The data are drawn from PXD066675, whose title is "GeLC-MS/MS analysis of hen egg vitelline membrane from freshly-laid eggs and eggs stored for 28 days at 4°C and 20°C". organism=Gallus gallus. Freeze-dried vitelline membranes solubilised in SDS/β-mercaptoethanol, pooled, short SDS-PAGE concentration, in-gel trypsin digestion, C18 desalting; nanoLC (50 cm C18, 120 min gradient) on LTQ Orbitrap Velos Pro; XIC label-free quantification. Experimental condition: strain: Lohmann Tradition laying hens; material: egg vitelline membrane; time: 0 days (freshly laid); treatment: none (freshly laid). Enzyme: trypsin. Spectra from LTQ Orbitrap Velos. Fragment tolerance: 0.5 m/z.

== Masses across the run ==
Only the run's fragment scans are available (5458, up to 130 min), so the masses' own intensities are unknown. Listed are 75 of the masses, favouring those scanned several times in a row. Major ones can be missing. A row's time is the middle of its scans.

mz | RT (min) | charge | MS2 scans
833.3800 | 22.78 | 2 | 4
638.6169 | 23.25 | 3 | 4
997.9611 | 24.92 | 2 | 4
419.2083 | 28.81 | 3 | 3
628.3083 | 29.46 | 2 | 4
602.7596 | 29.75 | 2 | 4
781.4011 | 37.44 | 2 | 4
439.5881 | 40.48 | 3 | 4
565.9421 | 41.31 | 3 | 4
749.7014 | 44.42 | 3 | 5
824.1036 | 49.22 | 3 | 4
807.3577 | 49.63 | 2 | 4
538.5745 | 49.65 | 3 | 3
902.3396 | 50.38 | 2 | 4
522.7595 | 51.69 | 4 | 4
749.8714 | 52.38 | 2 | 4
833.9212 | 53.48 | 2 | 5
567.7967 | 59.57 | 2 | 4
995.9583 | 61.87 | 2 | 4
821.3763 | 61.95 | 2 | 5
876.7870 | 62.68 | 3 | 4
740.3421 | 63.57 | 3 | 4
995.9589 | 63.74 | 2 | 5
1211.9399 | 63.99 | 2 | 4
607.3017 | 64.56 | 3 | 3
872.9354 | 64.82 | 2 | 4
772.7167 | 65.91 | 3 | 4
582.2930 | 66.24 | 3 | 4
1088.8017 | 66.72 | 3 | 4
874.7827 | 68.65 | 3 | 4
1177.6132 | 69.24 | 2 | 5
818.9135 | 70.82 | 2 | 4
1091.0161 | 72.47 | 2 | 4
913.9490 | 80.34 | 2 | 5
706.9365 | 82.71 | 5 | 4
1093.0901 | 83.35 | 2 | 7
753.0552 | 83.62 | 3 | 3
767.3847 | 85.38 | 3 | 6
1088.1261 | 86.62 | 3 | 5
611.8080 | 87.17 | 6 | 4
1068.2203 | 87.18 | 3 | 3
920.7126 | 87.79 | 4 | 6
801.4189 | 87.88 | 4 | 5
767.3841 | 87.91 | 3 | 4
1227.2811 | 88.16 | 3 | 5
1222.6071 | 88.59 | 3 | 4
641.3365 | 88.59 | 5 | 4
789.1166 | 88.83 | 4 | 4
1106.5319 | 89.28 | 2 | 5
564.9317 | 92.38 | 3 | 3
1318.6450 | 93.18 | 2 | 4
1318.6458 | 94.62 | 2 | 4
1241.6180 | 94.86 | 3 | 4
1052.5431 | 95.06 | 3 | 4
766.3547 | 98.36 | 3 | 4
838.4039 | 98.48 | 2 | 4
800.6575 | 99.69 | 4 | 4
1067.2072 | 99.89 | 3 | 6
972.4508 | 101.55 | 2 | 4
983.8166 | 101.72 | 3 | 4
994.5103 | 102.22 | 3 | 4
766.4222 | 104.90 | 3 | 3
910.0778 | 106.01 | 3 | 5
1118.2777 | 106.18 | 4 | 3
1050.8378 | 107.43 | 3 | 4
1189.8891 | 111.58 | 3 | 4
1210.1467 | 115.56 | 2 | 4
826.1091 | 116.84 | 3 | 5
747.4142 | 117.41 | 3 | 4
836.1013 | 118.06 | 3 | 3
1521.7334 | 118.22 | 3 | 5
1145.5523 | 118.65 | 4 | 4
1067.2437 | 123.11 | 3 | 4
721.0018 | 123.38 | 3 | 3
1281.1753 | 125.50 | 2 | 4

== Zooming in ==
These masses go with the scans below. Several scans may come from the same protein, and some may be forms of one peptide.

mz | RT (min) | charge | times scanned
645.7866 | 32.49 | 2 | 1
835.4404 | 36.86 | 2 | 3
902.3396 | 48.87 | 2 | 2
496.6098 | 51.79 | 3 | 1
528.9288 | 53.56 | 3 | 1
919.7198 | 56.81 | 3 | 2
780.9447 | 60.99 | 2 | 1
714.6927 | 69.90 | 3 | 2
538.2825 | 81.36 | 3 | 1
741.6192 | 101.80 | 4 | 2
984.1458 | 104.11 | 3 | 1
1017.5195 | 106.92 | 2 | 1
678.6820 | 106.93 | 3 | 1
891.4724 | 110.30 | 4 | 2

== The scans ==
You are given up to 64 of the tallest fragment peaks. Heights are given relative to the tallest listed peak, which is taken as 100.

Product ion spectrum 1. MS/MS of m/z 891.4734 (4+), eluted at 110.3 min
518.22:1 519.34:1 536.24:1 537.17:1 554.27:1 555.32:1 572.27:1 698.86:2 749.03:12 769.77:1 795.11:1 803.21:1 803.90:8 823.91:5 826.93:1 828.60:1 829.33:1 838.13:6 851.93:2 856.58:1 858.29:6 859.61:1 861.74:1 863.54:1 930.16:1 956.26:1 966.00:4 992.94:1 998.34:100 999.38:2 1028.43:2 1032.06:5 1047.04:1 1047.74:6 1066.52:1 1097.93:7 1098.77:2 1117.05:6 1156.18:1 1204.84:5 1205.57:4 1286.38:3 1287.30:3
Marked peaks: 1204.84 -> y21²⁺ | 803.90 -> y21³⁺ | 1286.38 -> y22²⁺ | 1097.93 -> y29³⁺ | 966.00 -> b18²⁺ | 998.34 -> y17²⁺ or y26³⁺
Assignment: NTGPTTPPLIYPFAPHPEELSLSRVTLSC[+57.0215]LVR (0.90)
From: Ig-like domain-containing protein (A0A8V0XLK0)

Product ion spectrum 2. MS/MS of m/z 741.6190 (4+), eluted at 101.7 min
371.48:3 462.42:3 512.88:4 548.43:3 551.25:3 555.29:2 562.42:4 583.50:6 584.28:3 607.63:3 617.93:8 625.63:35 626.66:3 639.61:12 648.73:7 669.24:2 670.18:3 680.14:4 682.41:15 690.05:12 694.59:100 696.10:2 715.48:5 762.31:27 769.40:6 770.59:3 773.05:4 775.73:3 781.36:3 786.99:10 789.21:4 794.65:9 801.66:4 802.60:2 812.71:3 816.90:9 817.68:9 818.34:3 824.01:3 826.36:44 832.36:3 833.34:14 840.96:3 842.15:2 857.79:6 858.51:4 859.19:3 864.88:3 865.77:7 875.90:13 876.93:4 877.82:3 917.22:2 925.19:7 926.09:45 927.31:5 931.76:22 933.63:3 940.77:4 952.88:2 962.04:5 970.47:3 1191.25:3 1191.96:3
Marked peaks: 583.50 -> y5 | 682.41 -> y6 | 625.63 -> y11²⁺ | 762.31 -> y13²⁺ | 826.36 -> y14²⁺ | 875.90 -> y15²⁺ | 926.09 -> y16²⁺ | 816.90 -> y14-H2O²⁺
Assignment: ATPC[+71.0371]YYGNTATVQC[+57.0215]LPEGHFVLVVPR (0.35)
From: Zona pellucida glycoprotein 1 (ZP1, A0A8V0Z7G6), if the peptide is right

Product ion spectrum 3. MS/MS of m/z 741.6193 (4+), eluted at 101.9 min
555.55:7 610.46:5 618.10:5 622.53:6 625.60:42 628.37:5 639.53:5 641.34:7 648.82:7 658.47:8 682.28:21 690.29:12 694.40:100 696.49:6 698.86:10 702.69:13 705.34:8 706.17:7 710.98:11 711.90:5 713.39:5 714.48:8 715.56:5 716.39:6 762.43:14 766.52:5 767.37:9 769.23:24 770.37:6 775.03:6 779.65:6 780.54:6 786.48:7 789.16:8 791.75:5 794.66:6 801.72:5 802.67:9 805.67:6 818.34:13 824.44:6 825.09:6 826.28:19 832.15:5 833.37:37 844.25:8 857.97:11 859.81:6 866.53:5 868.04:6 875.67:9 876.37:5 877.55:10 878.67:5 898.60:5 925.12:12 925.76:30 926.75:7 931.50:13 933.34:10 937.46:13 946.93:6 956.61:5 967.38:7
Marked peaks: none
Assignment: unidentified

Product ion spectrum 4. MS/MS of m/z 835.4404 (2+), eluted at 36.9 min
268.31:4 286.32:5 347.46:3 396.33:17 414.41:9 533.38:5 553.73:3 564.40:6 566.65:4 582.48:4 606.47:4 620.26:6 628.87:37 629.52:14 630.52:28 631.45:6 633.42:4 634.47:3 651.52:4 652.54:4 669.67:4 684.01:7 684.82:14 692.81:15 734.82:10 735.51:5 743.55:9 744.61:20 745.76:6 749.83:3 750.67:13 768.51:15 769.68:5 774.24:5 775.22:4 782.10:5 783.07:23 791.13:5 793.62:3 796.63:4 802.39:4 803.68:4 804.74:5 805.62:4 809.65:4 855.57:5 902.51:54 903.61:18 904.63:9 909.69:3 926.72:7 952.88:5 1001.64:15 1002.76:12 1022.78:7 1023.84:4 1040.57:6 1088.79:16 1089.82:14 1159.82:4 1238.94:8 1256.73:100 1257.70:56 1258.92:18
Marked peaks: none
Assignment: unknown

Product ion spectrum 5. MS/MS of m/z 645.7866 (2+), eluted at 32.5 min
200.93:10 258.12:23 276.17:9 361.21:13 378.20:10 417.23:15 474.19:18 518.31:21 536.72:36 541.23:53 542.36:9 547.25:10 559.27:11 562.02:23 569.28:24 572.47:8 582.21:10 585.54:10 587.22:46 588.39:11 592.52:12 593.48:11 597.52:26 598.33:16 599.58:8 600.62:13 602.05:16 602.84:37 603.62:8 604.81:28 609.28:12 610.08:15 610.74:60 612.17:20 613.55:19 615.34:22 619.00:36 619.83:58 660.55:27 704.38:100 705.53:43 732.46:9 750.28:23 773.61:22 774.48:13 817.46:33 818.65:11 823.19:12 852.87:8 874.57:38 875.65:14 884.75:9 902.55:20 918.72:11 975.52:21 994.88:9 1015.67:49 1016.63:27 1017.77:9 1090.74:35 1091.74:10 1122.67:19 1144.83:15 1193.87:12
Marked peaks: 378.20 -> y3 | 541.23 -> y4 | 704.38 -> y5 | 817.46 -> y6 | 874.57 -> y7 | 975.52 -> y8 | 1090.74 -> y9 | 610.74 -> y10²⁺ | 417.23 -> b4 | 474.19 -> b5 | 587.22 -> b6 | 750.28 -> b7 | 361.21 -> y3-NH3 | 569.28 -> b6-H2O | 732.46 -> b7-H2O | 542.36 -> y4 M+1 | 588.39 -> b6 M+1 | 705.53 -> y5 M+1 | 818.65 -> y6 M+1 | 875.65 -> y7 M+1 | 1091.74 -> y9 M+1
Assignment: AEDTGIYYC[+57.0215]AK (0.99)
From: Ig-like domain-containing protein (A0A8V0XLK0)

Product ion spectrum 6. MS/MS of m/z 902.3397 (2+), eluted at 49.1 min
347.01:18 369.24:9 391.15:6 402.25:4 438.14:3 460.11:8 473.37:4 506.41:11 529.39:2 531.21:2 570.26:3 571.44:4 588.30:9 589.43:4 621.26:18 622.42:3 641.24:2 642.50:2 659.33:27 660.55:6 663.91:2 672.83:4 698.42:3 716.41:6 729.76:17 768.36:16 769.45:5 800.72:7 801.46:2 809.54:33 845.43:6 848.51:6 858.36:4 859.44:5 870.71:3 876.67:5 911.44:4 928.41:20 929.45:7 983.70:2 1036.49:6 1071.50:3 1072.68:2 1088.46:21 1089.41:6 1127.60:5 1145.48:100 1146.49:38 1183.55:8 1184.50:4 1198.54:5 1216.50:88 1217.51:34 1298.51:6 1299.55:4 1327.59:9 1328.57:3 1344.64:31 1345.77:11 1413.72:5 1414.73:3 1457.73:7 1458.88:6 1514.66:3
Marked peaks: 391.15 -> y3 | 506.41 -> y4 | 621.26 -> y5 | 768.36 -> y6 | 928.41 -> y7 | 1088.46 -> y8 | 1145.48 -> y9 | 1216.50 -> y10 | 1344.64 -> y11 | 672.83 -> y11²⁺ | 1457.73 -> y12 | 729.76 -> y12²⁺ | 809.54 -> y13²⁺ | 347.01 -> b3 | 460.11 -> b4 | 588.30 -> b5 | 659.33 -> b6 | 716.41 -> b7 | 1036.49 -> b9 | 1183.55 -> b10 | 1298.51 -> b11 | 1514.66 -> b13 | 911.44 -> y7-NH3 | 1071.50 -> y8-NH3 | 1198.54 -> y10-H2O | 1327.59 -> y11-NH3 | 570.26 -> b5-H2O | 641.24 -> b6-H2O | 698.42 -> b7-H2O | 858.36 -> b8-H2O | 859.44 -> b8-NH3 | 589.43 -> b5 M+1 | 622.42 -> y5 M+1 | 769.45 -> y6 M+1 | 929.45 -> y7 M+1 | 1072.68 -> y8-NH3 M+1 | 1089.41 -> y8 M+1 | 1146.49 -> y9 M+1 | 1184.50 -> b10 M+1 | 1217.51 -> y10 M+1 | 1299.55 -> b11 M+1 | 1328.57 -> y11-NH3 M+1 | 1345.77 -> y11 M+1 | 1458.88 -> y12 M+1
Assignment: DAC[+57.0215]LQAGC[+57.0215]C[+57.0215]FDDTDR (0.99)
From: Zona pellucida glycoprotein 1 (ZP1, A0A8V0Z7G6)

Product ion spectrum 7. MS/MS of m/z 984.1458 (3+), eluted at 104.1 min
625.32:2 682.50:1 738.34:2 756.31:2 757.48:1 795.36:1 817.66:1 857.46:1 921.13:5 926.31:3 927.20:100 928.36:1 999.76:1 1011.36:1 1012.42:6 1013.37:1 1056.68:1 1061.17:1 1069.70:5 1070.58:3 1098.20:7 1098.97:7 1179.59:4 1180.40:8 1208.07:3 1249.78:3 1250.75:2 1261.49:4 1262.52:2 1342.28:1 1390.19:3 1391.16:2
Marked peaks: 1249.78 -> y11 | 926.31 -> y16²⁺ | 1069.70 -> y19²⁺ | 1098.20 -> y20²⁺ | 1179.59 -> y21²⁺ | 1261.49 -> y22²⁺ | 927.20 -> y24³⁺ | 1250.75 -> y11 M+1
Assignment: ATPC[+57.0215]YYGN[+0.9840]TATVQC[+57.0215]LPEGHFVLVVPR (0.70); else ATPC[+57.0215]YYGNTATVQ[+0.9840]C[+57.0215]LPEGHFVLVVPR (0.15)
From: Zona pellucida glycoprotein 1 (ZP1, A0A8V0Z7G6)

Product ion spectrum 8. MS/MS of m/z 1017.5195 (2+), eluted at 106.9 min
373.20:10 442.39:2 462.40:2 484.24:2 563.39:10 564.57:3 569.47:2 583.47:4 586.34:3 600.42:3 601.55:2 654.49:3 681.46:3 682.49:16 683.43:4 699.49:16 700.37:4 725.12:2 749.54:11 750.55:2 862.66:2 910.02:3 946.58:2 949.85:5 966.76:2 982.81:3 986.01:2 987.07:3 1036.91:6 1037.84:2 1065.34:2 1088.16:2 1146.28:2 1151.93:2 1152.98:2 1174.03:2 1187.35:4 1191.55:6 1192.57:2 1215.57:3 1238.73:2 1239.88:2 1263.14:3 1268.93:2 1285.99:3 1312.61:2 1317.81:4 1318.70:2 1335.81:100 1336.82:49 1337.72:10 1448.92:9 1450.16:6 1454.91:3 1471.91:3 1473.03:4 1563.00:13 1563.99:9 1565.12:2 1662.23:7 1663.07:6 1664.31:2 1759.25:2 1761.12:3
Marked peaks: 462.40 -> y3 | 563.39 -> y4 | 749.54 -> y6 | 862.66 -> y7 | 949.85 -> y8 | 1335.81 -> y12 | 1448.92 -> y13 | 725.12 -> y13²⁺ | 1563.00 -> y14 | 1761.12 -> y16 | 373.20 -> b3 | 586.34 -> b5 | 699.49 -> b6 | 1285.99 -> b12 | 1471.91 -> b14 | 1317.81 -> y12-H2O | 569.47 -> b5-NH3 | 681.46 -> b6-H2O | 682.49 -> b6-NH3 | 1268.93 -> b12-NH3 | 1454.91 -> b14-NH3 | 564.57 -> y4 M+1 | 683.43 -> b6-NH3 M+1 | 700.37 -> b6 M+1 | 750.55 -> y6 M+1 | 1336.82 -> y12 M+1 | 1563.99 -> y14 M+1
Assignment: C[+57.0215]LVVNLPSDSSLSVTWTR (0.99)
From: Ig-like domain-containing protein (A0A8V0XLK0)

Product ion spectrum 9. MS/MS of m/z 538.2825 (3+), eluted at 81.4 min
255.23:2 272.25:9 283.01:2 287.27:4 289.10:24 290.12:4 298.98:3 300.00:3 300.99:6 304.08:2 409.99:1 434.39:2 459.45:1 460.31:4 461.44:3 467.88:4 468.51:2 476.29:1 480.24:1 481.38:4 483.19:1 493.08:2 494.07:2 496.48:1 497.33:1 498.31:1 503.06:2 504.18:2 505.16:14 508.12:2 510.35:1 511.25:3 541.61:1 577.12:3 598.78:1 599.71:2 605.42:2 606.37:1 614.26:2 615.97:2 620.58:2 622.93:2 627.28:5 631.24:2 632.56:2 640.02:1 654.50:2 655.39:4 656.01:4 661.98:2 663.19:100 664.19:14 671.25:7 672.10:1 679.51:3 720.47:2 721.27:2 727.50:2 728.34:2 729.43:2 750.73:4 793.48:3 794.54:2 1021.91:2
Marked peaks: 289.10 -> y2 | 679.51 -> y6 | 655.39 -> y11²⁺ | 631.24 -> b5 | 467.88 -> b7²⁺ | 577.12 -> b9²⁺ | 605.42 -> b10²⁺ | 663.19 -> b11²⁺ | 272.25 -> y2-NH3 | 287.27 -> b2-NH3
Assignment: FRIDVFRFAGDNR (0.90)
From: Zona pellucida sperm-binding protein 3 (ZP3, P79762)

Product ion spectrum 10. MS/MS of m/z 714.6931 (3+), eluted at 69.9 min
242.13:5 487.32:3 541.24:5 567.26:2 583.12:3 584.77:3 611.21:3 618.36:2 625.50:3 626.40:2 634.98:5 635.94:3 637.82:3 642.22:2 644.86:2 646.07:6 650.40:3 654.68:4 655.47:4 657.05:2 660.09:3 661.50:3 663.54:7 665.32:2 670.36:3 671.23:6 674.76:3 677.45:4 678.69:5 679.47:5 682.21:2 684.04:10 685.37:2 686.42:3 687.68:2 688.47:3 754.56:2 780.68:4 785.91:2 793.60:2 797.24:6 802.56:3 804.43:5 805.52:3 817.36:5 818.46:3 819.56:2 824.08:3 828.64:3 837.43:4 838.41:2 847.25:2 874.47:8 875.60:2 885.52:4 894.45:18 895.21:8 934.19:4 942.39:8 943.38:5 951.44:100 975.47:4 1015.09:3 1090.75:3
Compared with scan 5, the neutral mass is about 851.50 Da heavier. Shared peaks include that scan's y4, y6 and y8.
Marked peaks: 541.24 -> y4 | 817.36 -> y6 | 975.47 -> y8 | 837.43 -> y14²⁺ | 894.45 -> y15²⁺ | 951.44 -> y16²⁺ | 1015.09 -> y17²⁺ | 242.13 -> b2
Assignment: LQLNNLRAEDTGIYYC[+57.0215]AK (0.99)
From: Ig-like domain-containing protein (A0A8V0XLK0)

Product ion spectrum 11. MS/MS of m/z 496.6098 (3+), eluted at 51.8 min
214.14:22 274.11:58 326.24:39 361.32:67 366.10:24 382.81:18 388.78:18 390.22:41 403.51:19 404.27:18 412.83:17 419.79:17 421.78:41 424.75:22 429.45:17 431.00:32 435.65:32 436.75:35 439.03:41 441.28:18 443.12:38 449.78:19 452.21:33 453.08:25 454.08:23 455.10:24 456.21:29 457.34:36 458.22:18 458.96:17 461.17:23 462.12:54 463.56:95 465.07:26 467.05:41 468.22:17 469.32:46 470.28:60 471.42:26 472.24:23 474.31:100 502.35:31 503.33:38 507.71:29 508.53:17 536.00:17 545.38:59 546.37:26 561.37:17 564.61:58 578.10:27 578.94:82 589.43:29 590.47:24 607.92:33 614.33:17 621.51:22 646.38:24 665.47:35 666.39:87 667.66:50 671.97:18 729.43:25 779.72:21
Marked peaks: 274.11 -> y2 | 361.32 -> y3 | 474.31 -> y4 | 545.38 -> y5 | 646.38 -> y6 | 666.39 -> y13²⁺ | 456.21 -> b4 | 614.33 -> b6 | 729.43 -> b7 | 421.78 -> b8²⁺ | 564.61 -> b11²⁺ | 607.92 -> b12²⁺ | 507.71 -> b10²⁺ or y10-H2O²⁺ | 546.37 -> y5 M+1
Assignment: RLGESADLTAISVR (0.99)
From: Vitellogenin 3 (VTG3, A0A8V0ZF17)

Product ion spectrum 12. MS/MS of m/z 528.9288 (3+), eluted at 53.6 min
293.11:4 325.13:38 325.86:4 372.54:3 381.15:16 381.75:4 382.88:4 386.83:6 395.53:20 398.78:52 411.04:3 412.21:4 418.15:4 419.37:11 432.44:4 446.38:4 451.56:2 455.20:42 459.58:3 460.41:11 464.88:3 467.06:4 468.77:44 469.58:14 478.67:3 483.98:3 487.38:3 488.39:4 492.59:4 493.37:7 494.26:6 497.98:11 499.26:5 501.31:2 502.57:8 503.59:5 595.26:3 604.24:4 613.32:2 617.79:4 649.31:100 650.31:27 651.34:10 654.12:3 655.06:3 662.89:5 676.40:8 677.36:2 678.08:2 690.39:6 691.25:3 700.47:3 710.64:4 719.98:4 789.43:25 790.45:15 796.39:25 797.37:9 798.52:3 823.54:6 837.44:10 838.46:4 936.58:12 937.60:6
Marked peaks: 649.31 -> y5 | 325.13 -> y5²⁺ | 796.39 -> y6 | 398.78 -> y6²⁺ | 455.20 -> y7²⁺ | 617.79 -> y10²⁺ | 676.40 -> b6 | 789.43 -> b7 | 395.53 -> b7²⁺ | 936.58 -> b8 | 468.77 -> b8²⁺ | 719.98 -> b12²⁺ | 650.31 -> y5 M+1 | 790.45 -> b7 M+1 | 797.37 -> y6 M+1 | 937.60 -> b8 M+1
Assignment: VNHPDLLFPM[+15.9949]EEK (0.99)
From: Ig mu chain C region (P01875)

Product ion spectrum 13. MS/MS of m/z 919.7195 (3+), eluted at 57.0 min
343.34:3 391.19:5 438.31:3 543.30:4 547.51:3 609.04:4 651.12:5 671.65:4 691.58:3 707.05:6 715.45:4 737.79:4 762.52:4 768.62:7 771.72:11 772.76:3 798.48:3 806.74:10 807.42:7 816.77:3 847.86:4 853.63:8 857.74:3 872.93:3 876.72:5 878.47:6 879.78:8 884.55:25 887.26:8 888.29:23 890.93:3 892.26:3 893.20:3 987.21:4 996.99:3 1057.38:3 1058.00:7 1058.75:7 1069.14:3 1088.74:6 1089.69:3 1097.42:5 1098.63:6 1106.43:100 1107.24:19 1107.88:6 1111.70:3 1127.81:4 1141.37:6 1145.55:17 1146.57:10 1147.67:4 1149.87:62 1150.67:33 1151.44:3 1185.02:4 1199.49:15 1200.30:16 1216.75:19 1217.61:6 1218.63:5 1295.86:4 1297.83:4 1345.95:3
Compared with scan 6, the neutral mass is about 953.47 Da heavier. Recurring here: that scan's y6, y8, y9 and y10. Moved by the same mass, divided by the ion's charge: that scan's y11²⁺ to 1149.87 (y20²⁺ here).
Marked peaks: 768.62 -> y6 | 1088.74 -> y8 | 1145.55 -> y9 | 1216.75 -> y10 | 1106.43 -> y19²⁺ | 1149.87 -> y20²⁺ | 1199.49 -> y21²⁺ | 547.51 -> b5 | 651.12 -> b12²⁺ | 771.72 -> b14²⁺ | 1069.14 -> b19²⁺ | 343.34 -> b3-H2O | 1089.69 -> y8 M+1 | 1146.57 -> y9 M+1 | 1217.61 -> y10 M+1
Assignment: LSC[+57.0215]VSPPGRDAC[+57.0215]LQAGC[+57.0215]C[+57.0215]FDDTDR (0.99)
From: Zona pellucida glycoprotein 1 (ZP1, A0A8V0Z7G6)

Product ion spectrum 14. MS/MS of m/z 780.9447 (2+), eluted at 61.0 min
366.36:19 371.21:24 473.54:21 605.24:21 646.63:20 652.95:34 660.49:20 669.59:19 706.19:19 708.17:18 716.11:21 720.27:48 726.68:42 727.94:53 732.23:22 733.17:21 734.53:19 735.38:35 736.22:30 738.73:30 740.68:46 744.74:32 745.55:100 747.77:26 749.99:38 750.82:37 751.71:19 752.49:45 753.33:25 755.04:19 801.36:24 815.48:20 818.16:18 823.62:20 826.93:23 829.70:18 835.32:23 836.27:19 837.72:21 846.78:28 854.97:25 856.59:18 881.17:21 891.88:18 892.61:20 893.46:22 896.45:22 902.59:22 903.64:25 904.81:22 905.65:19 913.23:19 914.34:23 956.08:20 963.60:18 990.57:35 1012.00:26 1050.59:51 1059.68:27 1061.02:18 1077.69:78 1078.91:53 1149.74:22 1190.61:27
Marked peaks: 646.63 -> y6 | 903.64 -> y8 | 990.57 -> y9 | 1077.69 -> y10 | 1190.61 -> y11 | 371.21 -> b4
Assignment: SGLLISSEKEGLSLK (0.90)
From: Vitellogenin 3 (VTG3, A0A8V0ZF17)

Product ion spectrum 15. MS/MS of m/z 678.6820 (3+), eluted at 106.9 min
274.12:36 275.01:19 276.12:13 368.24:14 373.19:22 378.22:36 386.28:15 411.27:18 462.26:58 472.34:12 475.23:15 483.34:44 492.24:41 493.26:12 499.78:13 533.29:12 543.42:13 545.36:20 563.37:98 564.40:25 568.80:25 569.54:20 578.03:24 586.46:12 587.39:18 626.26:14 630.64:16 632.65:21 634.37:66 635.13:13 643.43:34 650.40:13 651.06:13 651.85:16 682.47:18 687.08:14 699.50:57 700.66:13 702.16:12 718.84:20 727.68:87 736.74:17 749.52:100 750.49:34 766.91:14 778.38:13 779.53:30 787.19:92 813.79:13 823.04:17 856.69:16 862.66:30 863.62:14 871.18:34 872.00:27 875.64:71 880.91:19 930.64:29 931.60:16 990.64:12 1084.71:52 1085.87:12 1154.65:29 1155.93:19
Same neutral mass as scan 8, in a different charge state and at about the same time. Shared peaks include that scan's b3, b5, b6, y3, y4, y6 and y7.
Marked peaks: 462.26 -> y3 | 563.37 -> y4 | 749.52 -> y6 | 862.66 -> y7 | 880.91 -> y16²⁺ | 274.12 -> b2 | 373.19 -> b3 | 472.34 -> b4 | 586.46 -> b5 | 699.50 -> b6 | 499.78 -> b9²⁺ | 543.42 -> b10²⁺ | 643.43 -> b12²⁺ | 687.08 -> b13²⁺ | 736.74 -> b14²⁺ | 787.19 -> b15²⁺ | 930.64 -> b17²⁺ | 545.36 -> y4-H2O | 682.47 -> b6-NH3 | 1154.65 -> b11-H2O | 578.03 -> b11-H2O²⁺ | 634.37 -> b12-H2O²⁺ | 727.68 -> b14-H2O²⁺ | 871.18 -> b16-H2O²⁺ | 564.40 -> y4 M+1 | 700.66 -> b6 M+1 | 750.49 -> y6 M+1 | 863.62 -> y7 M+1
Assignment: C[+57.0215]LVVNLPSDSSLSVTWTR (0.99)
From: Ig-like domain-containing protein (A0A8V0XLK0)

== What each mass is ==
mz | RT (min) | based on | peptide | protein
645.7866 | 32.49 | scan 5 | AEDTGIYYC[+57.0215]AK | Ig-like domain-containing protein (A0A8V0XLK0)
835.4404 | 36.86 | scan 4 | unassigned | -
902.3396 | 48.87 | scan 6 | DAC[+57.0215]LQAGC[+57.0215]C[+57.0215]FDDTDR | ZP1
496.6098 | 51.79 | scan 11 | RLGESADLTAISVR | VTG3
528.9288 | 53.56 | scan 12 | VNHPDLLFPM[+15.9949]EEK | Ig mu chain C region (P01875)
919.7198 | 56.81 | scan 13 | LSC[+57.0215]VSPPGRDAC[+57.0215]LQAGC[+57.0215]C[+57.0215]FDDTDR | ZP1
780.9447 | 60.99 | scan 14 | SGLLISSEKEGLSLK | VTG3
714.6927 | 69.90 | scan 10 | LQLNNLRAEDTGIYYC[+57.0215]AK | Ig-like domain-containing protein (A0A8V0XLK0)
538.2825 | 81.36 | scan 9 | FRIDVFRFAGDNR | ZP3
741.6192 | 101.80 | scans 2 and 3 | ATPC[+71.0371]YYGNTATVQC[+57.0215]LPEGHFVLVVPR (only a guess) | ZP1, if the peptide is right
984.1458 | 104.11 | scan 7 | ATPC[+57.0215]YYGN[+0.9840]TATVQC[+57.0215]LPEGHFVLVVPR (site uncertain) | ZP1
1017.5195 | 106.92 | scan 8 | C[+57.0215]LVVNLPSDSSLSVTWTR | Ig-like domain-containing protein (A0A8V0XLK0)
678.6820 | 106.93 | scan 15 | C[+57.0215]LVVNLPSDSSLSVTWTR | Ig-like domain-containing protein (A0A8V0XLK0)
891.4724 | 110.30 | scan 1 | NTGPTTPPLIYPFAPHPEELSLSRVTLSC[+57.0215]LVR | Ig-like domain-containing protein (A0A8V0XLK0)

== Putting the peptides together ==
- Scans 1, 5, 8, 10 and 15: 4 peptides of Ig-like domain-containing protein (A0A8V0XLK0). These scans cover residues 100-117, 372-389 and 449-480 of its 568 residues.
- Scans 6, 7 and 13: 3 peptides of Zona pellucida glycoprotein 1 (ZP1, A0A8V0Z7G6). These scans cover residues 655-704 of its 1100 residues. Scan 2 may belong here too.
- Scans 11 and 14: 2 peptides of Vitellogenin 3 (VTG3, A0A8V0ZF17). These scans cover residues 1466-1479 and 1513-1527 of its 1690 residues.